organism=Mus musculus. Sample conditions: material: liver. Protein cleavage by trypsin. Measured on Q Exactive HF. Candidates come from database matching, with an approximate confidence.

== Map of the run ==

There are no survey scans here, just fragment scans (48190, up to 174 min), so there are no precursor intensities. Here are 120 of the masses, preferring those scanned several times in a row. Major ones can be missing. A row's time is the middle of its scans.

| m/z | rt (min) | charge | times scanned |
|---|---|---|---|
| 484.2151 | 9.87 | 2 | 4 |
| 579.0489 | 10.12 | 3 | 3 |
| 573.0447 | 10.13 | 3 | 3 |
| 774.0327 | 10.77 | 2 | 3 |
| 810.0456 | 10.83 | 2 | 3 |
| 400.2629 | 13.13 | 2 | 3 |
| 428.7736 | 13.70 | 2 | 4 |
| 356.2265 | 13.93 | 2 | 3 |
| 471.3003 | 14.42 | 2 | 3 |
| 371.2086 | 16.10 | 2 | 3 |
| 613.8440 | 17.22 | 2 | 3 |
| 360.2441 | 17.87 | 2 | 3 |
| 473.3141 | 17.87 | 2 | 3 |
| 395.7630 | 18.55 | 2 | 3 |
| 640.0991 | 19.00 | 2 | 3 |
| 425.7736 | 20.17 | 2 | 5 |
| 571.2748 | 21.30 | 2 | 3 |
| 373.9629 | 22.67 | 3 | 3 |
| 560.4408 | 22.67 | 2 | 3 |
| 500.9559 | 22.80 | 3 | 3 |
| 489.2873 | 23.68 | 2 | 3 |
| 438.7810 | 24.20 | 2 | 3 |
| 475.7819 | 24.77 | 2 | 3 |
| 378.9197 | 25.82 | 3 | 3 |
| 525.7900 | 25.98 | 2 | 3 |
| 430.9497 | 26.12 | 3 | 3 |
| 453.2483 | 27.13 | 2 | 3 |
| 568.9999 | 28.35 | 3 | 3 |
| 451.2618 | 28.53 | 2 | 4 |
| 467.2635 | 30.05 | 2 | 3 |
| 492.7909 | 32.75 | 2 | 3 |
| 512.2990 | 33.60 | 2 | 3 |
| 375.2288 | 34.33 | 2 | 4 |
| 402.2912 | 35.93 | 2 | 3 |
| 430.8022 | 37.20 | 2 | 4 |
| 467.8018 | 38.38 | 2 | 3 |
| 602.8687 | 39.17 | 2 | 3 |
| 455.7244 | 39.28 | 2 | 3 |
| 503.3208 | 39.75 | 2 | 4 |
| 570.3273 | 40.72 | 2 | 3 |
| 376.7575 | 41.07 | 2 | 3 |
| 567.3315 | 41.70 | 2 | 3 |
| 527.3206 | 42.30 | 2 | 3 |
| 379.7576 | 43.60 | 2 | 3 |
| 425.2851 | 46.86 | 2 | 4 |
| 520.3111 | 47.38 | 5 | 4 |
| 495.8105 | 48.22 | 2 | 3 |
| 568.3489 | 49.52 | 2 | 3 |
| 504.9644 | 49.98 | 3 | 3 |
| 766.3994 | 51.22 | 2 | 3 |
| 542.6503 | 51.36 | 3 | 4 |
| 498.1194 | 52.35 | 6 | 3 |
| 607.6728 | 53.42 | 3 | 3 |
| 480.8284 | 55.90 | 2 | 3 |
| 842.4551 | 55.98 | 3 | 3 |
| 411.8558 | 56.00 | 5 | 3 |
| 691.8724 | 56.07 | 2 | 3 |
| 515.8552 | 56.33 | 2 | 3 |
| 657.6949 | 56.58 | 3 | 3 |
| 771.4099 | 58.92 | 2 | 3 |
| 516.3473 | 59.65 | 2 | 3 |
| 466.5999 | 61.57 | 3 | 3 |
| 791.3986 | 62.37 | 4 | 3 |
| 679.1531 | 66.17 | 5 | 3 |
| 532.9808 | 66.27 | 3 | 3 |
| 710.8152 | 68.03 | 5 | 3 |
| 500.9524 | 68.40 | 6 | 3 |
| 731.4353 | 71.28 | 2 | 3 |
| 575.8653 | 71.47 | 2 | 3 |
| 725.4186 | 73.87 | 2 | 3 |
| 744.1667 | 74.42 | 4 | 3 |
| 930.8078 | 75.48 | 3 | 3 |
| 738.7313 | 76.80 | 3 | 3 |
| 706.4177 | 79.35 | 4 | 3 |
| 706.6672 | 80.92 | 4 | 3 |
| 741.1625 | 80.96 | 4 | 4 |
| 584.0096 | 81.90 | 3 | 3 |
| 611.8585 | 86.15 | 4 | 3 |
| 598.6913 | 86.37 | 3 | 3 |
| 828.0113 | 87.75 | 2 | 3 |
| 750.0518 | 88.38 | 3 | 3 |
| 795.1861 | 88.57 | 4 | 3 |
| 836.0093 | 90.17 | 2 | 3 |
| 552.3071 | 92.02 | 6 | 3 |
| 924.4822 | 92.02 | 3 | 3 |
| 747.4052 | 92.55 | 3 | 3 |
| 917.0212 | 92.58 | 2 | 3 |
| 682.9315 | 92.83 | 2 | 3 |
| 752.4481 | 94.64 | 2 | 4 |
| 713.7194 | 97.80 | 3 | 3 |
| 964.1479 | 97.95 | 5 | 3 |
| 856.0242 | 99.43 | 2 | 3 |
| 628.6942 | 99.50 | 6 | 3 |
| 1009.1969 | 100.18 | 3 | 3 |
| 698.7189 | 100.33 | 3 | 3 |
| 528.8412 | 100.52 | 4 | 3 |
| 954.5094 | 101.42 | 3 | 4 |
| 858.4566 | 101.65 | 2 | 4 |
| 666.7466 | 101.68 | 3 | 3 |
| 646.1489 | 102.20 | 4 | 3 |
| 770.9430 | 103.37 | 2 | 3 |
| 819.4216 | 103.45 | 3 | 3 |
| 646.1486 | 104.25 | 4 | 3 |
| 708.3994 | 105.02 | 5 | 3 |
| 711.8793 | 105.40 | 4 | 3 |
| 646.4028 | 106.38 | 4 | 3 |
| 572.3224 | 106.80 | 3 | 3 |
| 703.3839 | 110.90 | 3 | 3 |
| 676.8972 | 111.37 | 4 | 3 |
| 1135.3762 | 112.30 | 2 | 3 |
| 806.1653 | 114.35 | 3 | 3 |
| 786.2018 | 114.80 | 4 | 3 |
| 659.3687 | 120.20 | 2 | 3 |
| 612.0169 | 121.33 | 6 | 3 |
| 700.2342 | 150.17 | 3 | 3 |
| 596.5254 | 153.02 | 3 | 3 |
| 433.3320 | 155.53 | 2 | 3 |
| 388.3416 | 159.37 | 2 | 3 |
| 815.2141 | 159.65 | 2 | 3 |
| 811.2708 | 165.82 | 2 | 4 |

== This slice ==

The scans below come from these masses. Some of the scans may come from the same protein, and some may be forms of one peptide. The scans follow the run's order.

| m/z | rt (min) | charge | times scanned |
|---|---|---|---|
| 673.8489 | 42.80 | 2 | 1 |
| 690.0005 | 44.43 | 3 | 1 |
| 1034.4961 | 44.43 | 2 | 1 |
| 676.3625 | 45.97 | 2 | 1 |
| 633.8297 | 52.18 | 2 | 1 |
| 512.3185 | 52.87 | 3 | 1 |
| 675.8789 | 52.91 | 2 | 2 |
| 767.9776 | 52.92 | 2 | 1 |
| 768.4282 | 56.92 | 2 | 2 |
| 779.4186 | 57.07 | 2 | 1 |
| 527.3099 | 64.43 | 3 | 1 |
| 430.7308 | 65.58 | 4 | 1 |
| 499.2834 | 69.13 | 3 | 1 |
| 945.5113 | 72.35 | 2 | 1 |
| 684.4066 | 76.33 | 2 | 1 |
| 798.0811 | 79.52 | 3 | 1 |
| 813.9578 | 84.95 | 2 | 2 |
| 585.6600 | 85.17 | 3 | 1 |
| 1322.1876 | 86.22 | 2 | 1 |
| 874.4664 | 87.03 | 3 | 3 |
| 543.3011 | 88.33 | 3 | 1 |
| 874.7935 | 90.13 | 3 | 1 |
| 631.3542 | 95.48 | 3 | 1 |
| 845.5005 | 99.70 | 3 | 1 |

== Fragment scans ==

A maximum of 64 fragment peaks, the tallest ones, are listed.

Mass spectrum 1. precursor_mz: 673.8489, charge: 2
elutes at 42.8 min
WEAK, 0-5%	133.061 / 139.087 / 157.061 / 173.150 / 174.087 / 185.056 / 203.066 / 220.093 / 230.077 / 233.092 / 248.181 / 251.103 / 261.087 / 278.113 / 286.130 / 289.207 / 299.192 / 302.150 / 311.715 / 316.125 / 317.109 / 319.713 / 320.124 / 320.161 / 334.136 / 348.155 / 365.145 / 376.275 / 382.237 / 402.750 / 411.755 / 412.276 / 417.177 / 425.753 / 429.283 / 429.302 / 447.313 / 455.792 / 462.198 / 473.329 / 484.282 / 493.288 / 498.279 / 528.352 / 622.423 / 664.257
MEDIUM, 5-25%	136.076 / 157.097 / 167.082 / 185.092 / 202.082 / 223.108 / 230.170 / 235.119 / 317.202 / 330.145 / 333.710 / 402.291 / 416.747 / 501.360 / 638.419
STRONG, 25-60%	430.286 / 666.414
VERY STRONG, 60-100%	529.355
Proposed sequence: [TMT6plex]-SIVHPSYNSN
Confidence: almost certain
Source protein: Serine protease 1 (PRSS1, P00760, Bos taurus), a common contaminant
Interpreted peaks: {"133.061": "y1", "136.076": "Imm-Y", "157.097": "internal PS-CO", "167.082": "internal PS-H2O", "185.092": "internal PS", "202.082": "y2-H2O", "203.066": "y2-NH3", "220.093": "y2", "223.108": "internal SY-CO", "230.170": "cleaved tag", "233.092": "internal SY-H2O", "235.119": "internal HP", "251.103": "internal SY", "278.113": "internal YN", "289.207": "a1", "316.125": "y3-H2O", "317.109": "y3-NH3", "317.202": "b1", "330.145": "internal PSY-H2O", "334.136": "y3", "348.155": "internal PSY", "365.145": "internal SYN", "382.237": "b5^2", "402.291": "a2", "412.276": "b2-H2O", "416.747": "b6-H2O^2", "425.753": "b6^2", "430.286": "b2", "462.198": "internal PSYN", "498.279": "b7-H2O^2", "501.360": "a3", "529.355": "b3", "638.419": "a4", "664.257": "y6-NH3", "666.414": "b4"}

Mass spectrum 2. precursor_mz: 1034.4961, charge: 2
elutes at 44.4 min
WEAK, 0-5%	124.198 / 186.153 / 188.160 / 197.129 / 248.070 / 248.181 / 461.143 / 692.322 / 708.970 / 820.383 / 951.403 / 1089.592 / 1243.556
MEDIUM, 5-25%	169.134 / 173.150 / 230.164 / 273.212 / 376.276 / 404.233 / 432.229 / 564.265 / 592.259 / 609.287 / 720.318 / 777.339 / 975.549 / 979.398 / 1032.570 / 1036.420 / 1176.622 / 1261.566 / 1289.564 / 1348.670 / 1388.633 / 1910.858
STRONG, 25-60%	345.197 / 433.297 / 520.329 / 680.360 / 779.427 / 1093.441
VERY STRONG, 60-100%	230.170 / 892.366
Proposed sequence: [TMT6plex]-DSC[Carbamidomethyl]QGDSGGPVVC[Carbamidomethyl]SGK[TMT6plex]
Confidence: almost certain
Source protein: Serine protease 1 (PRSS1, P00760, Bos taurus), a common contaminant
Interpreted peaks: {"169.134": "internal PV-CO", "197.129": "internal PV", "230.170": "cleaved tag", "248.070": "internal SC[Carbamidomethyl]", "345.197": "b1", "376.276": "y1", "404.233": "a2", "432.229": "b2", "433.297": "y2", "461.143": "internal C[Carbamidomethyl]QGD", "520.329": "y3", "564.265": "a3", "592.259": "b3", "680.360": "y4", "692.322": "a4", "720.318": "b4", "777.339": "b5", "779.427": "y5", "892.366": "b6", "951.403": "a7", "975.549": "y7", "979.398": "b7", "1032.570": "y8", "1036.420": "b8", "1089.592": "y9", "1093.441": "b9", "1176.622": "y10", "1261.566": "a11", "1289.564": "b11", "1348.670": "y12", "1388.633": "b12"}

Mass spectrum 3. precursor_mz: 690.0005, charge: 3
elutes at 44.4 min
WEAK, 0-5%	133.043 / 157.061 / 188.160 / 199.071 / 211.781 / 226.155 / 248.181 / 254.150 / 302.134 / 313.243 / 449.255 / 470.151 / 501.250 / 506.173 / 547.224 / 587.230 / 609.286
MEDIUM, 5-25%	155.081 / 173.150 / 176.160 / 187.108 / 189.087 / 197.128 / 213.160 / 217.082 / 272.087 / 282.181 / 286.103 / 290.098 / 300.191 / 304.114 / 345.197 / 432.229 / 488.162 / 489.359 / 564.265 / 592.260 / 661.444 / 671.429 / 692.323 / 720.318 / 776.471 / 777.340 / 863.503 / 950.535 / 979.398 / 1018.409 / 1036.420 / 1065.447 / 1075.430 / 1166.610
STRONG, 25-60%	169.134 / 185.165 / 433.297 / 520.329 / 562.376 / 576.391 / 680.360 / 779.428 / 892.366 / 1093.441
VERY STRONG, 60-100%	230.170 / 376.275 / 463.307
Same neutral mass as scan 2, at another charge and at about the same time. Shared peaks include scan 2's b7, b8, b9, y1, y2, y3, y4 and y5.
Proposed sequence: [TMT6plex]-DSC[Carbamidomethyl]QGDSGGPVVC[Carbamidomethyl]SGK[TMT6plex]
Confidence: almost certain
Source protein: Serine protease 1 (PRSS1, P00760, Bos taurus), a common contaminant
Interpreted peaks: {"133.043": "Imm-C(cam)", "155.081": "internal GP", "169.134": "internal PV-CO", "197.128": "internal PV", "230.170": "cleaved tag", "254.150": "internal GPV", "345.197": "b1", "376.275": "y1", "432.229": "b2", "433.297": "y2", "520.329": "y3", "564.265": "a3", "592.260": "b3", "680.360": "y4", "692.323": "a4", "720.318": "b4", "777.340": "b5", "779.428": "y5", "892.366": "b6", "979.398": "b7", "1018.409": "b8-H2O", "1036.420": "b8", "1065.447": "a9", "1075.430": "b9-H2O", "1093.441": "b9"}

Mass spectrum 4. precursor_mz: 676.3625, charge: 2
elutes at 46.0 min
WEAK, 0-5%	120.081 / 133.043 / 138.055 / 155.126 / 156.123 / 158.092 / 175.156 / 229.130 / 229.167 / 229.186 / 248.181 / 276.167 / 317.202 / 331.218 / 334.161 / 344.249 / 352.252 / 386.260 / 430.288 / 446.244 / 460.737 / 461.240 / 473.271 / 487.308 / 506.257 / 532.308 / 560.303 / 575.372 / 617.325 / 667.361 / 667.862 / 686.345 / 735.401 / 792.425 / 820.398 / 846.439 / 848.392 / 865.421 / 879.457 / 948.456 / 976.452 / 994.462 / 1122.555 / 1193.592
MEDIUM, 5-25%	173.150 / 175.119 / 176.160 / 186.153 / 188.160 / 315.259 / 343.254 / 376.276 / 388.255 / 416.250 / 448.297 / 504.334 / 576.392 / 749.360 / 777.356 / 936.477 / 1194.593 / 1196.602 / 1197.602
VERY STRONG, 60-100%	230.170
Proposed sequence: [TMT6plex]-WGSGC[Carbamidomethyl]AQK[TMT6plex]
Confidence: almost certain
Source protein: Serine protease 1 (PRSS1, P00760, Bos taurus), a common contaminant
Interpreted peaks: {"133.043": "Imm-C(cam)", "230.170": "cleaved tag", "376.276": "y1", "388.255": "a1", "416.250": "b1", "473.271": "b2", "487.308": "y2-NH3", "504.334": "y2", "532.308": "a3", "560.303": "b3", "575.372": "y3", "617.325": "b4", "667.361": "prec-H2O^2", "735.401": "y4", "749.360": "a5", "777.356": "b5", "792.425": "y5", "820.398": "a6", "848.392": "b6", "879.457": "y6", "936.477": "y7", "948.456": "a7", "976.452": "b7"}

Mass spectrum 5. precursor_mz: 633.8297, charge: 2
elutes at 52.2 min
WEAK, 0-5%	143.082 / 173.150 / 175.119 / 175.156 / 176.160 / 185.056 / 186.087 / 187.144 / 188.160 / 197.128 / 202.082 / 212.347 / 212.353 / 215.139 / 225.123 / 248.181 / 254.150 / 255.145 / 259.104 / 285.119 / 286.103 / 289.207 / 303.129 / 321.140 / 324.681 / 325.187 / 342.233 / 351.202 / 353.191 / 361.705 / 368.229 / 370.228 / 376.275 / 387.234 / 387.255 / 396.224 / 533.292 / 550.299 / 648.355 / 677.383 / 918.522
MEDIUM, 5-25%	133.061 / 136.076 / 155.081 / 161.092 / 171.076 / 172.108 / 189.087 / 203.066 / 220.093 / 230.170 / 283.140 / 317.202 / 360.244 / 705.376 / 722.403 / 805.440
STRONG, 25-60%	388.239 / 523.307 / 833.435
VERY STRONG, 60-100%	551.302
Proposed sequence: [TMT6plex]-SAYPGQITSN
Confidence: almost certain
Source protein: Serine protease 1 (PRSS1, P00760, Bos taurus), a common contaminant
Interpreted peaks: {"133.061": "y1", "136.076": "Imm-Y", "155.081": "internal PG", "161.092": "internal TS-CO", "171.076": "internal TS-H2O", "186.087": "internal GQ", "187.144": "internal IT-CO", "189.087": "internal TS", "197.128": "internal IT-H2O", "202.082": "y2-H2O", "203.066": "y2-NH3", "215.139": "internal IT", "220.093": "y2", "230.170": "cleaved tag", "283.140": "internal PGQ", "289.207": "a1", "303.129": "y3-H2O", "317.202": "b1", "321.140": "y3", "360.244": "a2", "370.228": "b2-H2O", "388.239": "b2", "396.224": "internal PGQI", "523.307": "a3", "533.292": "b3-H2O", "551.302": "b3", "648.355": "b4", "677.383": "a5", "705.376": "b5", "805.440": "a6", "833.435": "b6"}

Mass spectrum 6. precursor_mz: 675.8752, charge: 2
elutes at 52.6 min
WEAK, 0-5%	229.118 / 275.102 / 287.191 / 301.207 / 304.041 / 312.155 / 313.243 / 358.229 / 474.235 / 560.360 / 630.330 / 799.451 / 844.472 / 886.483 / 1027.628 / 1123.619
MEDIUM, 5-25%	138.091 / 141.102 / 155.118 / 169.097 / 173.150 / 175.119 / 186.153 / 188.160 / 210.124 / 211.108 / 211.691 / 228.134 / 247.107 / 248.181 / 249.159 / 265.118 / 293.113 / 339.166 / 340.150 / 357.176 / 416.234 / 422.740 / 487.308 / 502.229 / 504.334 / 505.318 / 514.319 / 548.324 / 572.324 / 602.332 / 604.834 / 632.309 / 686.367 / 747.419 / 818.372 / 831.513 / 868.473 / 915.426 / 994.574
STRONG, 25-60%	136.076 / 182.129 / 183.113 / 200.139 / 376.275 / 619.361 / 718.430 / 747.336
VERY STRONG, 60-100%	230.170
Proposed sequence: QVEYLVNEK[TMT6plex]
Confidence: almost certain
Source protein: Aspartate aminotransferase, cytoplasmic (Got1, P05201)
Interpreted peaks: {"136.076": "Imm-Y", "200.139": "a2", "210.124": "b2-H2O", "211.108": "b2-NH3", "228.134": "b2", "229.118": "internal VE", "230.170": "cleaved tag", "265.118": "internal EY-CO", "275.102": "internal EY-H2O", "293.113": "internal EY", "339.166": "b3-H2O", "340.150": "b3-NH3", "357.176": "b3", "376.275": "y1", "487.308": "y2-H2O", "502.229": "b4-H2O", "505.318": "y2", "602.332": "y3-NH3", "619.361": "y3", "718.430": "y4", "831.513": "y5", "994.574": "y6", "1123.619": "y7"}

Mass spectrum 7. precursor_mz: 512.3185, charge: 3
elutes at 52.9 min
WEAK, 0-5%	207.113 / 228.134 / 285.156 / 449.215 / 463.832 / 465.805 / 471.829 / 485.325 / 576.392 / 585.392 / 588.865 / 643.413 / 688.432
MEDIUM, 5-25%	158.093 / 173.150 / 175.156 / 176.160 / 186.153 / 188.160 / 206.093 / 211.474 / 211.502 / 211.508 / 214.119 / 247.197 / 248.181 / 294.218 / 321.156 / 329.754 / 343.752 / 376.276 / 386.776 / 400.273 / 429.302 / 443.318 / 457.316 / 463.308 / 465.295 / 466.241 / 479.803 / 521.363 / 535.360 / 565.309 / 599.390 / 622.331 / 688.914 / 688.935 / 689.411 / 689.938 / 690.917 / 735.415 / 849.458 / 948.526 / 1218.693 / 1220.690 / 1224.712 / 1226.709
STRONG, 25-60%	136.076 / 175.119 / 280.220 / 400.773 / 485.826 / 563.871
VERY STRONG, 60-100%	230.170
Proposed sequence: [TMT6plex]-K[TMT6plex]VNLGVGAYR
Confidence: almost certain
Source protein: Aspartate aminotransferase, cytoplasmic (Got1, P05201)
Interpreted peaks: {"136.076": "Imm-Y", "158.093": "y1-NH3", "175.119": "y1", "214.119": "internal VN", "228.134": "internal NL", "230.170": "cleaved tag", "285.156": "internal NLG", "294.218": "b1^2", "321.156": "y2-NH3", "343.752": "b2^2", "400.773": "b3^2", "449.215": "y4-NH3", "457.316": "b4^2", "466.241": "y4", "485.826": "b5^2", "535.360": "b6^2", "563.871": "b7^2", "565.309": "y5", "599.390": "b8^2", "622.331": "y6", "735.415": "y7", "849.458": "y8", "948.526": "y9"}

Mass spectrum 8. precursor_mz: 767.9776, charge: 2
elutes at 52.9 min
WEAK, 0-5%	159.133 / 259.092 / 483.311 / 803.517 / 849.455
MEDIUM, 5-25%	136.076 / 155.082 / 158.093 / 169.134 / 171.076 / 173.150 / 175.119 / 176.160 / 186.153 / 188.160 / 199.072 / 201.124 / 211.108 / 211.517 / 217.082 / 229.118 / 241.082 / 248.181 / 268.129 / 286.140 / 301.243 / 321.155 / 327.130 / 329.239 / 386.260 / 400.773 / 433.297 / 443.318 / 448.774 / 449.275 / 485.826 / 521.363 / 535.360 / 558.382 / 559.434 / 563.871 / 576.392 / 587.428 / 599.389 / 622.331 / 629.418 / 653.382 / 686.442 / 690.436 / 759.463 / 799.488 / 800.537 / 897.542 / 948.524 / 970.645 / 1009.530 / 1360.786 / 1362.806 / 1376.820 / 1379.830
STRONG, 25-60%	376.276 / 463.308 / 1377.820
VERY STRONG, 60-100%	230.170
Same neutral mass as scan 7, in a different charge state and at about the same time. Recurring here: that scan's b5^2, b6^2, b7^2, b8^2, y1, y6, y8 and y9.
Proposed sequence: [TMT6plex]-K[TMT6plex]VNLGVGAYR
Confidence: almost certain
Source protein: Aspartate aminotransferase, cytoplasmic (Got1, P05201)
Interpreted peaks: {"136.076": "Imm-Y", "158.093": "y1-NH3", "175.119": "y1", "230.170": "cleaved tag", "321.155": "y2-NH3", "485.826": "b5^2", "535.360": "b6^2", "559.434": "a1", "563.871": "b7^2", "587.428": "b1", "599.389": "b8^2", "622.331": "y6", "759.463": "prec-NH3^2", "800.537": "b3", "849.455": "y8", "948.524": "y9", "970.645": "b5"}

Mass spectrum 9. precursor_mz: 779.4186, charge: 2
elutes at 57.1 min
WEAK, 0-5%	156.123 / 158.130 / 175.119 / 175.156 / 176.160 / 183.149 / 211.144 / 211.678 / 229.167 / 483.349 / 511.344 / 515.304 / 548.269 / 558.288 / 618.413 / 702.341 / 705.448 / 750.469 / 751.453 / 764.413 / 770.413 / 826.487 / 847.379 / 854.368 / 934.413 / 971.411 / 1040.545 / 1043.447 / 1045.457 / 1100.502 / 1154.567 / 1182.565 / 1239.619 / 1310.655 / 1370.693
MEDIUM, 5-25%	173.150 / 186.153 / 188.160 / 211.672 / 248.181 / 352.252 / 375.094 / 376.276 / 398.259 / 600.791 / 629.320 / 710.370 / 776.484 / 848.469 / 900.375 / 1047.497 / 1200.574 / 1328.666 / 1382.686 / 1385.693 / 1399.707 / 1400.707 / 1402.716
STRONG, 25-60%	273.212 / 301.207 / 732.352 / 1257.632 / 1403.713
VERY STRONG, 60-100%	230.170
Proposed sequence: [TMT6plex]-APILSDSSC[Carbamidomethyl]K[TMT6plex] with a sodium ion in place of a proton (+21.982 Da); the site is not settled
Confidence: highly likely
Source protein: Serine protease 1 (PRSS1, P00760, Bos taurus), a common contaminant
Interpreted peaks: {"230.170": "cleaved tag", "273.212": "a1", "301.207": "b1", "376.276": "y1", "398.259": "b2", "483.349": "a3", "511.344": "b3", "548.269": "internal PILSD[Cation:Na]", "629.320": "y9^2", "710.370": "y4", "770.413": "prec-H2O^2", "847.379": "y5", "848.469": "b6", "934.413": "y6", "1047.497": "y7", "1154.567": "a9", "1182.565": "b9", "1239.619": "y9-H2O", "1257.632": "y9"}

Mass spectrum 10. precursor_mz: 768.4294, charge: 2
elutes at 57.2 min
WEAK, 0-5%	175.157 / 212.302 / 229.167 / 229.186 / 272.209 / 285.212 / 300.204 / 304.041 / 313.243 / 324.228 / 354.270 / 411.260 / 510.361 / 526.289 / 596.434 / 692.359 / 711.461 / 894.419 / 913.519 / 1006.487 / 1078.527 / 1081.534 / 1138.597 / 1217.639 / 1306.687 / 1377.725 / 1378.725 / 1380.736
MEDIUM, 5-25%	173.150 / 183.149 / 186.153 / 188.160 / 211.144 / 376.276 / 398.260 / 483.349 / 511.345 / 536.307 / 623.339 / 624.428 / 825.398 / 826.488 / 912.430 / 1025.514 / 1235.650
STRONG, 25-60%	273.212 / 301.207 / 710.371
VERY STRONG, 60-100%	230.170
Against scan 9, this peptide measures about 21.98 Da lighter. Shared peaks include that scan's b1, b2, b3, y1 and y4. Shifted by that mass: that scan's b6 to 826.488, y5 to 825.398, y6 to 912.430, y7 to 1025.514, y9 to 1235.650.
Proposed sequence: [TMT6plex]-APILSDSSC[Carbamidomethyl]K[TMT6plex]
Confidence: almost certain
Source protein: Serine protease 1 (PRSS1, P00760, Bos taurus), a common contaminant
Interpreted peaks: {"183.149": "internal PI-CO", "211.144": "internal PI", "230.170": "cleaved tag", "273.212": "a1", "301.207": "b1", "324.228": "internal PIL", "376.276": "y1", "398.260": "b2", "411.260": "internal PILS", "483.349": "a3", "511.345": "b3", "526.289": "internal PILSD", "536.307": "y2", "596.434": "a4", "623.339": "y3", "624.428": "b4", "692.359": "y4-H2O", "710.371": "y4", "711.461": "b5", "825.398": "y5", "826.488": "b6", "894.419": "y6-H2O", "912.430": "y6", "913.519": "b7", "1025.514": "y7", "1138.597": "y8", "1217.639": "y9-H2O", "1235.650": "y9"}

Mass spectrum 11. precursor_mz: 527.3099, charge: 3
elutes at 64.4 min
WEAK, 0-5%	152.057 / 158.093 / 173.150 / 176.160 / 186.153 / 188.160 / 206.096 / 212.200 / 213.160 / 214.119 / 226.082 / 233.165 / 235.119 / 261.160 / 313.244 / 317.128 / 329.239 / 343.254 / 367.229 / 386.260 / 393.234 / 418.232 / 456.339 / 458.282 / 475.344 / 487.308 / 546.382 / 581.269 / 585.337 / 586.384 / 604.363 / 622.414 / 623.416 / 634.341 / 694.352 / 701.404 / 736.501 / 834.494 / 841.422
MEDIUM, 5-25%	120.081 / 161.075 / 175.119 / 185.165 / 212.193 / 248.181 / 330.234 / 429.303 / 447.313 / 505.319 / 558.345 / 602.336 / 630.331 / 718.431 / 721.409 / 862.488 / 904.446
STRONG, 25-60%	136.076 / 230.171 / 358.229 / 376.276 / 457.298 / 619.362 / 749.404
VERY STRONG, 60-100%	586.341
Relative to scan 6, the neutral mass is about 229.17 Da heavier. Shared peaks include that scan's y1, y2, y3 and y4. Shifted by that mass: that scan's b2 to 457.298, b3 to 586.341.
Proposed sequence: [TMT6plex]-QVEYLVNEK[TMT6plex]
Confidence: almost certain
Source protein: Aspartate aminotransferase, cytoplasmic (Got1, P05201)
Interpreted peaks: {"136.076": "Imm-Y", "185.165": "internal LV-CO", "213.160": "internal LV", "214.119": "internal VN", "230.171": "cleaved tag", "330.234": "a1", "358.229": "b1", "376.276": "y1", "429.303": "a2", "457.298": "b2", "487.308": "y2-H2O", "505.319": "y2", "558.345": "a3", "586.341": "b3", "602.336": "y3-NH3", "619.362": "y3", "701.404": "y4-NH3", "718.431": "y4", "721.409": "a4", "749.404": "b4", "834.494": "a5", "862.488": "b5"}

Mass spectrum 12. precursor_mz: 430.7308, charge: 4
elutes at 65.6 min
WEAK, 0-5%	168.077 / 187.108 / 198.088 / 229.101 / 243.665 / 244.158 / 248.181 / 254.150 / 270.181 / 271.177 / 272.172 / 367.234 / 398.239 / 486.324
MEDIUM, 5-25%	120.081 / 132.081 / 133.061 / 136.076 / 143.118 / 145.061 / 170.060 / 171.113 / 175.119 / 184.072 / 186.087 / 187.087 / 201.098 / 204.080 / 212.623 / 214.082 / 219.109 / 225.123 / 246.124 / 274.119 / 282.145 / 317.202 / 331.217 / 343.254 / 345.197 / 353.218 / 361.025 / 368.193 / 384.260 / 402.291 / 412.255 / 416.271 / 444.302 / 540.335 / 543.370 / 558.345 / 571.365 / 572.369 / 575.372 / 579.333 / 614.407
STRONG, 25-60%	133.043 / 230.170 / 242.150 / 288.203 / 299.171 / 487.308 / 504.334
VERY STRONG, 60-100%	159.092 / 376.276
Against scan 4, this peptide measures about 368.18 Da heavier. The peaks in common include that scan's y1, y2 and y3.
Proposed sequence: LQGIVSWGSGC[Carbamidomethyl]AQK[TMT6plex]
Confidence: highly likely
Source protein: Serine protease 1 (PRSS1, P00760, Bos taurus), a common contaminant
Interpreted peaks: {"133.043": "Imm-C(cam)", "143.118": "internal GI-CO", "145.061": "internal GS", "159.092": "Imm-W", "171.113": "internal GI", "186.087": "internal QG", "187.108": "internal VS", "225.123": "b2-NH3", "230.170": "cleaved tag", "242.150": "b2", "244.158": "y2-NH3^2", "246.124": "internal SW-CO", "270.181": "internal GIV", "271.177": "a3", "274.119": "internal SW", "282.145": "b3-NH3", "299.171": "b3", "376.276": "y1", "384.260": "a4", "398.239": "internal QGIV", "412.255": "b4", "486.324": "y2-H2O", "487.308": "y2-NH3", "504.334": "y2", "558.345": "y3-NH3", "575.372": "y3"}

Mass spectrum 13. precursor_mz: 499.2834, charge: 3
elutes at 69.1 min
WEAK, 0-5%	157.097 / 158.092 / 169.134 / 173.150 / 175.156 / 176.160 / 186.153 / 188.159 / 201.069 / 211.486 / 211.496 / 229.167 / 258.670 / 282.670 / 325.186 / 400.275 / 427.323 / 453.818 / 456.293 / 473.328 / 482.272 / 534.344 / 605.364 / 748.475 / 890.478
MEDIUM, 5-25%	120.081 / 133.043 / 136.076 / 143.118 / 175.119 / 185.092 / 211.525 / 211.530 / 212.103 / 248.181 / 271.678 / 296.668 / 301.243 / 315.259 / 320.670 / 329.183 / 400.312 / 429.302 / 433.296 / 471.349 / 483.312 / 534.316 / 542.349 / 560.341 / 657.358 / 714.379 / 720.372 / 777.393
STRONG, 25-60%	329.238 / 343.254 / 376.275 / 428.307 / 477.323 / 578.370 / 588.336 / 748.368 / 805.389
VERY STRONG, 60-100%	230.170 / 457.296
Proposed sequence: [TMT6plex]-INMC[Carbamidomethyl]GLTTK[TMT6plex]
Confidence: almost certain
Source protein: Aspartate aminotransferase, cytoplasmic (Got1, P05201)
Interpreted peaks: {"133.043": "Imm-C(cam)", "230.170": "cleaved tag", "315.259": "a1", "343.254": "b1", "376.275": "y1", "429.302": "a2", "457.296": "b2", "477.323": "y2", "560.341": "a3", "578.370": "y3", "588.336": "b3", "720.372": "a4", "748.368": "b4", "748.475": "y5", "777.393": "a5", "805.389": "b5"}

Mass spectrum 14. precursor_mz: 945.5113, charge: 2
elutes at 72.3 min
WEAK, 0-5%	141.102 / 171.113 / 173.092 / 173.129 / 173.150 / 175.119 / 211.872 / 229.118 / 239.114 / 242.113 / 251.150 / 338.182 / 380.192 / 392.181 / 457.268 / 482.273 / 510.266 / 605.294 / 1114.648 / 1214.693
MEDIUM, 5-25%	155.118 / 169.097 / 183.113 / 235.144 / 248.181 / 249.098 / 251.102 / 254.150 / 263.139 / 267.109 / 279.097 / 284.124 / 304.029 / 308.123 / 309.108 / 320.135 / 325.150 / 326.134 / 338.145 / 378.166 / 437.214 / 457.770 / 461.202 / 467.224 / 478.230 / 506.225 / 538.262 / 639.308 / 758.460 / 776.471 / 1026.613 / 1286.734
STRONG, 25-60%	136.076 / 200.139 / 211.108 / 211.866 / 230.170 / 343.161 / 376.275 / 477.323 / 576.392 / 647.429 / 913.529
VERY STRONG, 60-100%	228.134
Proposed sequence: NLDYVATSIHEAVTK[TMT6plex]
Confidence: almost certain
Source protein: Aspartate aminotransferase, cytoplasmic (Got1, P05201)
Interpreted peaks: {"136.076": "Imm-Y", "171.113": "internal VA", "173.092": "internal AT", "200.139": "a2", "211.108": "b2-NH3", "228.134": "b2", "229.118": "internal LD", "230.170": "cleaved tag", "235.144": "internal YV-CO", "239.114": "internal HE-CO", "249.098": "internal HE-H2O", "251.102": "internal DY-CO", "251.150": "internal IH", "263.139": "internal YV", "267.109": "internal HE", "279.097": "internal DY", "320.135": "internal HEA-H2O", "325.150": "b3-H2O", "326.134": "b3-NH3", "338.145": "internal HEA", "338.182": "internal SIH", "343.161": "b3", "376.275": "y1", "378.166": "internal DYV", "380.192": "internal IHE", "392.181": "internal LDY", "437.214": "internal HEAV", "467.224": "internal SIHE", "477.323": "y2", "478.230": "a4", "506.225": "b4", "576.392": "y3", "605.294": "b5", "647.429": "y4", "758.460": "y5-H2O", "776.471": "y5", "913.529": "y6", "1026.613": "y7", "1214.693": "y9"}

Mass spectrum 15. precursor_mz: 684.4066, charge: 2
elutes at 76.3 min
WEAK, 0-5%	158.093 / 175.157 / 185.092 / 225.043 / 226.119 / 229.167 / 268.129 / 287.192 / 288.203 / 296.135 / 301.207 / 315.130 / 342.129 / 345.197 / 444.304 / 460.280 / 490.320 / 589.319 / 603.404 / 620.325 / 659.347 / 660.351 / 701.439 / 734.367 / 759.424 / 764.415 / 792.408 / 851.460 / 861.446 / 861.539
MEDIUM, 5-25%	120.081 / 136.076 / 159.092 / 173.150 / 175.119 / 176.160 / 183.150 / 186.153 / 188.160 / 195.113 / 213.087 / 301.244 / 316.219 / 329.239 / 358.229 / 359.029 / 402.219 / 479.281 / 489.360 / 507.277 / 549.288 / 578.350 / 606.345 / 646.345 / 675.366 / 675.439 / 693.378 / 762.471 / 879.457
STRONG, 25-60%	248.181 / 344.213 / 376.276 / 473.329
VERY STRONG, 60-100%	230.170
Proposed sequence: [TMT6plex]-NYVSWIK[TMT6plex]
Confidence: almost certain
Source protein: Serine protease 1 (PRSS1, P00760, Bos taurus), a common contaminant
Interpreted peaks: {"136.076": "Imm-Y", "159.092": "Imm-W", "230.170": "cleaved tag", "316.219": "a1", "344.213": "b1", "376.276": "y1", "479.281": "a2", "489.360": "y2", "507.277": "b2", "578.350": "a3", "589.319": "b3-NH3", "606.345": "b3", "675.366": "b4-H2O", "675.439": "y3", "693.378": "b4", "762.471": "y4", "851.460": "a5", "861.446": "b5-H2O", "861.539": "y5", "879.457": "b5"}

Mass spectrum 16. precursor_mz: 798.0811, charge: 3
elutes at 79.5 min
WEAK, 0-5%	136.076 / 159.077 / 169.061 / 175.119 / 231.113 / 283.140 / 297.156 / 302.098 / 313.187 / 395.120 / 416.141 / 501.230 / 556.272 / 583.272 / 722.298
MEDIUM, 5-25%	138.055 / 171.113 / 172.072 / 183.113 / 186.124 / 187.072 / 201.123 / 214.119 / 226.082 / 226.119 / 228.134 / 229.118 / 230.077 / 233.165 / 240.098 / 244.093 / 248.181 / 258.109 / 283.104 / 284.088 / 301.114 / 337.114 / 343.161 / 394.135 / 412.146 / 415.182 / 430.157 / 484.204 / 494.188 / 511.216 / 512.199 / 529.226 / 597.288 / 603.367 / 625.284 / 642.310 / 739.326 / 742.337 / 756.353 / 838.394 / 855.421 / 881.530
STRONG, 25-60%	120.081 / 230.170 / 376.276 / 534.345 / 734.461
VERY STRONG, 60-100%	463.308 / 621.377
Proposed sequence: LGEDNINVVEGNEQFISASK[TMT6plex]
Confidence: almost certain
Source protein: Serine protease 1 (PRSS1, P00760, Bos taurus), a common contaminant
Interpreted peaks: {"120.081": "Imm-F", "159.077": "internal SA", "169.061": "internal GE-H2O", "171.113": "b2", "172.072": "internal GN", "183.113": "internal IS-H2O", "186.124": "internal NV-CO", "187.072": "internal GE", "201.123": "internal IS", "214.119": "internal NV", "226.082": "internal NE-H2O", "228.134": "internal NI", "229.118": "internal VE", "230.077": "internal DN", "230.170": "cleaved tag", "240.098": "internal EQ-H2O", "244.093": "internal NE", "258.109": "internal EQ", "283.104": "internal EGN-H2O", "284.088": "internal GED-H2O", "301.114": "internal EGN", "302.098": "internal GED", "313.187": "internal NVV", "343.161": "internal DNI", "376.276": "y1", "415.182": "b4", "416.141": "internal GEDN", "430.157": "internal EGNE", "463.308": "y2", "501.230": "a5", "511.216": "b5-H2O", "512.199": "b5-NH3", "529.226": "b5", "534.345": "y3", "603.367": "y4-H2O", "621.377": "y4", "625.284": "b6-NH3", "642.310": "b6", "734.461": "y5", "739.326": "b7-NH3", "756.353": "b7", "838.394": "b8-NH3", "855.421": "b8", "881.530": "y6"}

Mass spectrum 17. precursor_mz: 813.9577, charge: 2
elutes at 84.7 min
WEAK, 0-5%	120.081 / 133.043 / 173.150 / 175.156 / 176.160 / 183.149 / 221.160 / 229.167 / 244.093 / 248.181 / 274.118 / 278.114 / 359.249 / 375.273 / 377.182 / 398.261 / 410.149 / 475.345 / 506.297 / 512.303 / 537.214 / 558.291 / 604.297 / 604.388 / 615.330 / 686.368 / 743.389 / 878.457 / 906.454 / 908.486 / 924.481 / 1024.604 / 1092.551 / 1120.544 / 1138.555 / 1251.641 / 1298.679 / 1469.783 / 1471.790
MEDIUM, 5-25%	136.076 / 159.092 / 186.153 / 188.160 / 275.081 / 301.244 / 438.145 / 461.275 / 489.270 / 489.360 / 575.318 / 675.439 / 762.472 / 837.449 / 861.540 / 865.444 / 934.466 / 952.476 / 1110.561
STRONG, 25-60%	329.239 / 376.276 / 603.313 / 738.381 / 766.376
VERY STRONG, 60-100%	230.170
Relative to scan 15, this peptide measures about 259.10 Da heavier. The peaks in common include scan 15's y1, y2, y3, y4 and y5. Moved by the same mass: that scan's b1 to 603.313 (b3 here), b2 to 766.376 (b4 here), b3 to 865.444 (b5 here), b4 to 952.476 (b6 here), b5 to 1138.555 (b7 here).
Proposed sequence: [TMT6plex]-VC[Carbamidomethyl]NYVSWIK[TMT6plex]
Confidence: almost certain
Source protein: Serine protease 1 (PRSS1, P00760, Bos taurus), a common contaminant
Interpreted peaks: {"133.043": "Imm-C(cam)", "136.076": "Imm-Y", "159.092": "Imm-W", "230.170": "cleaved tag", "274.118": "internal SW", "275.081": "internal C[Carbamidomethyl]N", "278.114": "internal NY", "301.244": "a1", "329.239": "b1", "359.249": "y1-NH3", "376.276": "y1", "377.182": "internal NYV", "438.145": "internal C[Carbamidomethyl]NY", "461.275": "a2", "489.270": "b2", "489.360": "y2", "537.214": "internal C[Carbamidomethyl]NYV", "575.318": "a3", "603.313": "b3", "675.439": "y3", "738.381": "a4", "762.472": "y4", "766.376": "b4", "837.449": "a5", "861.540": "y5", "865.444": "b5", "924.481": "a6", "934.466": "b6-H2O", "952.476": "b6", "1024.604": "y6", "1110.561": "a7", "1120.544": "b7-H2O", "1138.555": "b7", "1251.641": "b8", "1298.679": "y8"}
Further peaks fit a co-eluting peptide: [TMT6plex]-AANEAGYFNEEMAPIEVK[TMT6plex] [z=3] - y2 475.345, y3 604.388, b4 615.330, b5 686.368, b6 743.389, b7 906.454

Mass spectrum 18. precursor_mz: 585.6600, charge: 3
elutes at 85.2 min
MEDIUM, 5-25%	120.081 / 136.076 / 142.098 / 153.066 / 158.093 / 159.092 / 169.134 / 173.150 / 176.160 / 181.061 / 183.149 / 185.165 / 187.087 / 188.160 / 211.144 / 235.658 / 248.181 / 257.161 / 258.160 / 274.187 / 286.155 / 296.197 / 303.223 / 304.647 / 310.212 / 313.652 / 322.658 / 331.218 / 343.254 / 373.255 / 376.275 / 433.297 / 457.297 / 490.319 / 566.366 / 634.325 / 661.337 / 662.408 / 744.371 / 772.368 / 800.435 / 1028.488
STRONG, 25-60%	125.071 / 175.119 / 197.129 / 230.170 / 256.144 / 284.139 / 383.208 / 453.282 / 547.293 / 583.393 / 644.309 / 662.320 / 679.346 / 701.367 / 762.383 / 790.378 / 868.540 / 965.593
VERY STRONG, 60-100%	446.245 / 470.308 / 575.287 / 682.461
Proposed sequence: [TMT6plex]-TDESQPWVLPVVR
Confidence: almost certain
Source protein: Aspartate aminotransferase, cytoplasmic (Got1, P05201)
Interpreted peaks: {"158.093": "y1-NH3", "159.092": "Imm-W", "169.134": "internal PV-CO", "175.119": "y1", "183.149": "internal LP-CO", "197.129": "internal PV", "211.144": "internal LP", "230.170": "cleaved tag", "235.658": "y4^2", "256.144": "internal PW-CO", "257.161": "y2-NH3", "258.160": "internal WV-CO", "274.187": "y2", "284.139": "internal PW", "286.155": "internal WV", "296.197": "internal PVV", "303.223": "a1", "310.212": "internal VLP", "331.218": "b1", "373.255": "y3", "383.208": "internal PWV", "446.245": "b2", "453.282": "y4-NH3", "470.308": "y4", "547.293": "a3", "566.366": "y5-NH3", "575.287": "b3", "583.393": "y5", "634.325": "a4", "644.309": "b4-H2O", "662.320": "b4", "682.461": "y6", "762.383": "a5", "772.368": "b5-H2O", "790.378": "b5", "868.540": "y7", "965.593": "y8"}

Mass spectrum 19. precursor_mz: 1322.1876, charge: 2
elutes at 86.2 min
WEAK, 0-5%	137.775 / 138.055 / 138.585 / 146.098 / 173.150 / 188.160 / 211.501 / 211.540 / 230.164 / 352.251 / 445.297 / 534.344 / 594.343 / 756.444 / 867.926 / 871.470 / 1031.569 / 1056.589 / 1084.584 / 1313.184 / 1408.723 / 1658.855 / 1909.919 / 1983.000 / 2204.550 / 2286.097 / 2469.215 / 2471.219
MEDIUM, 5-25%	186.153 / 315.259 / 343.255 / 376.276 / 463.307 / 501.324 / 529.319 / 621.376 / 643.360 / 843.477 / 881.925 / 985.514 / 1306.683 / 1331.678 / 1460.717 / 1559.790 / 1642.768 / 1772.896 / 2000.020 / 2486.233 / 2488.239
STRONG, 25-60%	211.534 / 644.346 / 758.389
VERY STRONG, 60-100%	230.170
Relative to scan 16, the neutral mass is about 251.14 Da heavier. The peaks in common include that scan's y1, y2, y3 and y4.
Proposed sequence: [TMT6plex]-LGEDNINVVEGNEQFISASK[TMT6plex] + a sodium ion in place of a proton (+21.982 Da) (site open)
Confidence: highly likely
Source protein: Serine protease 1 (PRSS1, P00760, Bos taurus), a common contaminant
Interpreted peaks: {"230.170": "cleaved tag", "315.259": "a1", "343.255": "b1", "376.276": "y1", "445.297": "y2-H2O", "463.307": "y2", "501.324": "a3", "529.319": "b3", "534.344": "y3", "621.376": "y4", "644.346": "b4", "758.389": "b5", "843.477": "a6", "871.470": "b6", "985.514": "b7", "1056.589": "a8", "1084.584": "b8", "1313.184": "prec-H2O^2", "1331.678": "y10", "1460.717": "y11", "1559.790": "y12", "1658.855": "y13", "1772.896": "y14", "1909.919": "b15", "1983.000": "y16-NH3", "2000.020": "y16"}

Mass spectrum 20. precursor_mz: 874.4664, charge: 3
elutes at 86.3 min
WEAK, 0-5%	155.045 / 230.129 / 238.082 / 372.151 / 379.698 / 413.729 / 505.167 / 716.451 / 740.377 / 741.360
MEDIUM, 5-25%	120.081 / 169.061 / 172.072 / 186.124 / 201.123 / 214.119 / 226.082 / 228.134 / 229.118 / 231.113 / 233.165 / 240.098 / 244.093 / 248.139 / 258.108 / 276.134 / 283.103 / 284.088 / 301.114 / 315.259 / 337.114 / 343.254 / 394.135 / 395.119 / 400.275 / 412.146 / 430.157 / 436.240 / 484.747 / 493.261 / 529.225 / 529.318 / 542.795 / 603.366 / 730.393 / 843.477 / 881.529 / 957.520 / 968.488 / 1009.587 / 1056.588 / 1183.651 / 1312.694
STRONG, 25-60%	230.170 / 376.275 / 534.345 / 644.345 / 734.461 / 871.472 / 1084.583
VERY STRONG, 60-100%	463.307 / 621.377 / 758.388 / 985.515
Relative to scan 16, this peptide measures about 229.16 Da heavier. The peaks in common include scan 16's y1, y2, y3, y4, y5 and y6. Shifted by that mass: scan 16's b2 to 400.275, b4 to 644.345, b5 to 758.388, b6 to 871.472, b7 to 985.515.
Proposed sequence: [TMT6plex]-LGEDNINVVEGNEQFISASK[TMT6plex]
Confidence: almost certain
Source protein: Serine protease 1 (PRSS1, P00760, Bos taurus), a common contaminant
Interpreted peaks: {"120.081": "Imm-F", "172.072": "internal GN", "186.124": "internal NV-CO", "201.123": "internal IS", "214.119": "internal NV", "226.082": "internal NE-H2O", "228.134": "internal NI", "229.118": "internal VE", "230.170": "cleaved tag", "240.098": "internal EQ-H2O", "244.093": "internal NE", "248.139": "internal QF-CO", "258.108": "internal EQ", "276.134": "internal QF", "283.103": "internal EGN-H2O", "301.114": "internal EGN", "315.259": "a1", "343.254": "b1", "372.151": "internal NEQ", "376.275": "y1", "400.275": "b2", "430.157": "internal EGNE", "463.307": "y2", "529.318": "b3", "534.345": "y3", "603.366": "y4-H2O", "621.377": "y4", "644.345": "b4", "716.451": "y5-H2O", "730.393": "a5", "734.461": "y5", "740.377": "b5-H2O", "741.360": "b5-NH3", "758.388": "b5", "843.477": "a6", "871.472": "b6", "881.529": "y6", "957.520": "a7", "968.488": "b7-NH3", "985.515": "b7", "1009.587": "y7", "1056.588": "a8", "1084.583": "b8", "1183.651": "b9", "1312.694": "b10"}

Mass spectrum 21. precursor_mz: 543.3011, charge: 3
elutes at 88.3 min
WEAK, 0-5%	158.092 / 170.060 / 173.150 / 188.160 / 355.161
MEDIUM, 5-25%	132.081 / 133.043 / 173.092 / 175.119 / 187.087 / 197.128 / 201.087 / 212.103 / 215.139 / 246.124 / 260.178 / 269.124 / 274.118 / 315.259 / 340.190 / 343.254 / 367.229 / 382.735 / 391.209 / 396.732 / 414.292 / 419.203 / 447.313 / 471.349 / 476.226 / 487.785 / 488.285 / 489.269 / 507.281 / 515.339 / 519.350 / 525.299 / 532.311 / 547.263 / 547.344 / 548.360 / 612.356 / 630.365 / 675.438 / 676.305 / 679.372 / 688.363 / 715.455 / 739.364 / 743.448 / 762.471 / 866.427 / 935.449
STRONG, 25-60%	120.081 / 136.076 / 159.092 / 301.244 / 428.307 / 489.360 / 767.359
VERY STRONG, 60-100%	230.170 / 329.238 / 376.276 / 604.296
Relative to scan 17, the neutral mass is about 0.98 Da heavier. Shared peaks include scan 17's b1, b2, y1, y2, y3 and y4. Shifted by that mass: scan 17's b3 to 604.296, b4 to 767.359, b5 to 866.427.
Proposed sequence: [TMT6plex]-VC[Carbamidomethyl]N[Deamidated]YVSWIK[TMT6plex]
Confidence: almost certain
Source protein: Serine protease 1 (PRSS1, P00760, Bos taurus), a common contaminant
Interpreted peaks: {"133.043": "Imm-C(cam)", "136.076": "Imm-Y", "159.092": "Imm-W", "230.170": "cleaved tag", "246.124": "internal SW-CO", "274.118": "internal SW", "301.244": "a1", "329.238": "b1", "376.276": "y1", "471.349": "y2-H2O", "489.269": "b2", "489.360": "y2", "604.296": "b3", "675.438": "y3", "739.364": "a4", "762.471": "y4", "767.359": "b4", "866.427": "b5", "935.449": "b6-H2O"}

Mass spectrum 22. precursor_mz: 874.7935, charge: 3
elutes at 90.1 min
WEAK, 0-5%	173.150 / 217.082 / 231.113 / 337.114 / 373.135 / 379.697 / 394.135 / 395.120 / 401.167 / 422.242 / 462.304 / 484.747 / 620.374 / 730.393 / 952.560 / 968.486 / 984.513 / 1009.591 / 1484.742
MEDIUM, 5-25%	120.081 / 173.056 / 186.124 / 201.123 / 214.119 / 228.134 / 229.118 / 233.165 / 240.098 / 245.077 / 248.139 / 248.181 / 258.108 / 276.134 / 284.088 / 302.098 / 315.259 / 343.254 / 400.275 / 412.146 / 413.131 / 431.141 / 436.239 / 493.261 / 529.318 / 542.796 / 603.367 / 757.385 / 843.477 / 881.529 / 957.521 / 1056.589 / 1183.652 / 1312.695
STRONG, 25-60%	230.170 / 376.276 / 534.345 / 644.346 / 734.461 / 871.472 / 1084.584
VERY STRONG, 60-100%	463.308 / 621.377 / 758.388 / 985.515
Against scan 20, the neutral mass is about 0.98 Da heavier. Recurring here: that scan's b10, y1, y2, y3, y4, y5, y6 and y7.
Proposed sequence: [TMT6plex]-LGEDNINVVEGN[Deamidated]EQFISASK[TMT6plex]
Confidence: highly likely
Source protein: Serine protease 1 (PRSS1, P00760, Bos taurus), a common contaminant
Interpreted peaks: {"120.081": "Imm-F", "173.056": "internal GN[Deamidated]", "186.124": "internal NV-CO", "201.123": "internal IS", "214.119": "internal NV", "217.082": "internal ED-CO", "228.134": "internal NI", "229.118": "internal VE", "230.170": "cleaved tag", "240.098": "internal EQ-H2O", "245.077": "internal ED", "248.139": "internal QF-CO", "258.108": "internal EQ", "276.134": "internal QF", "284.088": "internal GED-H2O", "302.098": "internal GED", "315.259": "a1", "343.254": "b1", "373.135": "internal N[Deamidated]EQ", "376.276": "y1", "400.275": "b2", "401.167": "internal VEGN[Deamidated]", "431.141": "internal EGN[Deamidated]E", "463.308": "y2", "529.318": "b3", "534.345": "y3", "603.367": "y4-H2O", "621.377": "y4", "644.346": "b4", "730.393": "a5", "734.461": "y5", "758.388": "b5", "843.477": "a6", "871.472": "b6", "881.529": "y6", "957.521": "a7", "968.486": "b7-NH3", "985.515": "b7", "1009.591": "y7", "1056.589": "a8", "1084.584": "b8", "1183.652": "b9", "1312.695": "b10", "1484.742": "b12"}

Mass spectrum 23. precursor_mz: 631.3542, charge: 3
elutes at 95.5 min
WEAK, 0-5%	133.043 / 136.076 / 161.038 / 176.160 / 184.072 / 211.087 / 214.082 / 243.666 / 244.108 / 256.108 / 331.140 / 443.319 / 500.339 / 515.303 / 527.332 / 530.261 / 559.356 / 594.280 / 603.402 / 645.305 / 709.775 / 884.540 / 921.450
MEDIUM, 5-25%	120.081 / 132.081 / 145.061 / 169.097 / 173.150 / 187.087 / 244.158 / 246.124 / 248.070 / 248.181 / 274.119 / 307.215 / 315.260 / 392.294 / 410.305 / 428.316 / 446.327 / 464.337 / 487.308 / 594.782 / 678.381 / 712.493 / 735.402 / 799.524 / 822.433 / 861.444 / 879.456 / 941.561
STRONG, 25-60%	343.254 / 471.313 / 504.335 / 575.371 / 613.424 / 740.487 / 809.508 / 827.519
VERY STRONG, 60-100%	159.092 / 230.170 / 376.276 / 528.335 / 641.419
Compared with scan 12, the neutral mass is about 172.15 Da heavier. Recurring here: that scan's y1, y2 and y3. Moved by the same mass: scan 12's b3 to 471.313 (b2 here).
Proposed sequence: [TMT6plex]-LQGIVSWGSGCAQK[TMT6plex]
Confidence: almost certain
Source protein: Serine protease 1 (PRSS1, P00760, Bos taurus), a common contaminant
Interpreted peaks: {"133.043": "internal GC-CO", "145.061": "internal GS", "159.092": "Imm-W", "161.038": "internal GC", "230.170": "cleaved tag", "244.108": "internal WG", "244.158": "y2-NH3^2", "246.124": "internal SW-CO", "248.070": "internal SGC", "256.108": "internal SW-H2O", "274.119": "internal SW", "315.260": "a1", "331.140": "internal SWG", "343.254": "b1", "376.276": "y1", "443.319": "a2", "471.313": "b2", "487.308": "y2-NH3", "500.339": "a3", "504.335": "y2", "528.335": "b3", "575.371": "y3", "613.424": "a4", "641.419": "b4", "678.381": "y4", "712.493": "a5", "735.402": "y5", "740.487": "b5", "799.524": "a6", "809.508": "b6-H2O", "822.433": "y6", "827.519": "b6", "861.444": "y7-H2O", "879.456": "y7"}

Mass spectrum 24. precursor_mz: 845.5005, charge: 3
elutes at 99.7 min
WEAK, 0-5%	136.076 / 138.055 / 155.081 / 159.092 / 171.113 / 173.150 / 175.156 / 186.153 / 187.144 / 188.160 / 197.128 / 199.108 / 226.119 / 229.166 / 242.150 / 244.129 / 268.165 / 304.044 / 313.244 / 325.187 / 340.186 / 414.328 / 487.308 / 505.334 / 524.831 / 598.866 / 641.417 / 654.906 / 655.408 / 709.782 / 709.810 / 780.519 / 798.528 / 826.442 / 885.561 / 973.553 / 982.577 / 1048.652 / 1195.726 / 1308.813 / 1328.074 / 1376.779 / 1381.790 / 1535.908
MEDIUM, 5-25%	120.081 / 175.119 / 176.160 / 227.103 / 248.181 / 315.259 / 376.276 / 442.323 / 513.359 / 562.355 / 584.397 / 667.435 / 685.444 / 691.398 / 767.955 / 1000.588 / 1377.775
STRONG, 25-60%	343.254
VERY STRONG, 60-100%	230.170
Proposed sequence: [TMT6plex]-IVAATLSDPELFK[TMT6plex]EWK[TMT6plex]
Confidence: almost certain
Source protein: Aspartate aminotransferase, cytoplasmic (Got1, P05201)
Interpreted peaks: {"120.081": "Imm-F", "159.092": "Imm-W", "171.113": "internal VA", "199.108": "internal PE-CO", "226.119": "internal AAT-H2O", "227.103": "internal PE", "230.170": "cleaved tag", "242.150": "internal VAA", "244.129": "internal AAT", "315.259": "a1", "340.186": "internal PEL", "343.254": "b1", "376.276": "y1", "414.328": "a2", "442.323": "b2", "487.308": "internal K[TMT6plex]E", "505.334": "internal FK[TMT6plex]", "513.359": "b3", "524.831": "y4^2", "562.355": "y2", "584.397": "b4", "654.906": "y6^2", "667.435": "b5-H2O", "685.444": "b5", "691.398": "y3", "767.955": "y8^2", "780.519": "b6-H2O", "798.528": "b6", "885.561": "b7", "973.553": "internal PELFK[TMT6plex]E", "982.577": "b8-H2O", "1000.588": "b8", "1048.652": "y4", "1195.726": "y5", "1308.813": "y6"}

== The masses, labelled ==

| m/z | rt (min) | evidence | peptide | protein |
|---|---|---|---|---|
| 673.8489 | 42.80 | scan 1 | [TMT6plex]-SIVHPSYNSN | PRSS1 of Bos taurus, a contaminant |
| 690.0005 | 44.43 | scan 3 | [TMT6plex]-DSC[Carbamidomethyl]QGDSGGPVVC[Carbamidomethyl]SGK[TMT6plex] | PRSS1 of Bos taurus, a contaminant |
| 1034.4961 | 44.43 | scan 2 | [TMT6plex]-DSC[Carbamidomethyl]QGDSGGPVVC[Carbamidomethyl]SGK[TMT6plex] | PRSS1 of Bos taurus, a contaminant |
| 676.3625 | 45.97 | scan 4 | [TMT6plex]-WGSGC[Carbamidomethyl]AQK[TMT6plex] | PRSS1 of Bos taurus, a contaminant |
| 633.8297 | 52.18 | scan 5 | [TMT6plex]-SAYPGQITSN | PRSS1 of Bos taurus, a contaminant |
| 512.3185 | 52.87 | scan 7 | [TMT6plex]-K[TMT6plex]VNLGVGAYR | Got1 |
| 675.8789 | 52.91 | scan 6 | QVEYLVNEK[TMT6plex] | Got1 |
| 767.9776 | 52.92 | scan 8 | [TMT6plex]-K[TMT6plex]VNLGVGAYR | Got1 |
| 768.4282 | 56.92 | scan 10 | [TMT6plex]-APILSDSSC[Carbamidomethyl]K[TMT6plex] | PRSS1 of Bos taurus, a contaminant |
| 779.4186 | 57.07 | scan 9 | [TMT6plex]-APILSDSSC[Carbamidomethyl]K[TMT6plex], carrying a sodium ion in place of a proton (+21.982 Da) at an undetermined site | PRSS1 of Bos taurus, a contaminant |
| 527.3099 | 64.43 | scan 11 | [TMT6plex]-QVEYLVNEK[TMT6plex] | Got1 |
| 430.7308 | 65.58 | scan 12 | LQGIVSWGSGC[Carbamidomethyl]AQK[TMT6plex] | PRSS1 of Bos taurus, a contaminant |
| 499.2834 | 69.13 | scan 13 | [TMT6plex]-INMC[Carbamidomethyl]GLTTK[TMT6plex] | Got1 |
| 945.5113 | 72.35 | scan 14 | NLDYVATSIHEAVTK[TMT6plex] | Got1 |
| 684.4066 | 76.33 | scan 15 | [TMT6plex]-NYVSWIK[TMT6plex] | PRSS1 of Bos taurus, a contaminant |
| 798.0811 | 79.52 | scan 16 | LGEDNINVVEGNEQFISASK[TMT6plex] | PRSS1 of Bos taurus, a contaminant |
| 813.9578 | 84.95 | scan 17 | [TMT6plex]-VC[Carbamidomethyl]NYVSWIK[TMT6plex] | PRSS1 of Bos taurus, a contaminant |
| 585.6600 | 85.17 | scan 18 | [TMT6plex]-TDESQPWVLPVVR | Got1 |
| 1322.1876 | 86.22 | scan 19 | [TMT6plex]-LGEDNINVVEGNEQFISASK[TMT6plex], carrying a sodium ion in place of a proton (+21.982 Da) at an undetermined site | PRSS1 of Bos taurus, a contaminant |
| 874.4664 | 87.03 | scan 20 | [TMT6plex]-LGEDNINVVEGNEQFISASK[TMT6plex] | PRSS1 of Bos taurus, a contaminant |
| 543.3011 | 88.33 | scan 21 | [TMT6plex]-VC[Carbamidomethyl]N[Deamidated]YVSWIK[TMT6plex] | PRSS1 of Bos taurus, a contaminant |
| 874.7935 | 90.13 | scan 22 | [TMT6plex]-LGEDNINVVEGN[Deamidated]EQFISASK[TMT6plex] | PRSS1 of Bos taurus, a contaminant |
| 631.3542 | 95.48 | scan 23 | [TMT6plex]-LQGIVSWGSGCAQK[TMT6plex] | PRSS1 of Bos taurus, a contaminant |
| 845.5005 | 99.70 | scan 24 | [TMT6plex]-IVAATLSDPELFK[TMT6plex]EWK[TMT6plex] | Got1 |

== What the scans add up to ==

- Scans 1, 2, 3, 4, 5, 9, 10, 12, 15, 16, 17, 19, 20, 21, 22 and 23: 9 peptides of Serine protease 1 (PRSS1, P00760, Bos taurus), a common contaminant. These scans cover residues 73-102, 163-182, 194-223 and 232-240 of its 246 residues.
- Scans 6, 7, 8, 11, 13, 14, 18 and 24: 6 peptides of Aspartate aminotransferase, cytoplasmic (Got1, P05201). These scans cover residues 33-55, 306-321, 370-378 and 388-411 of its 413 residues.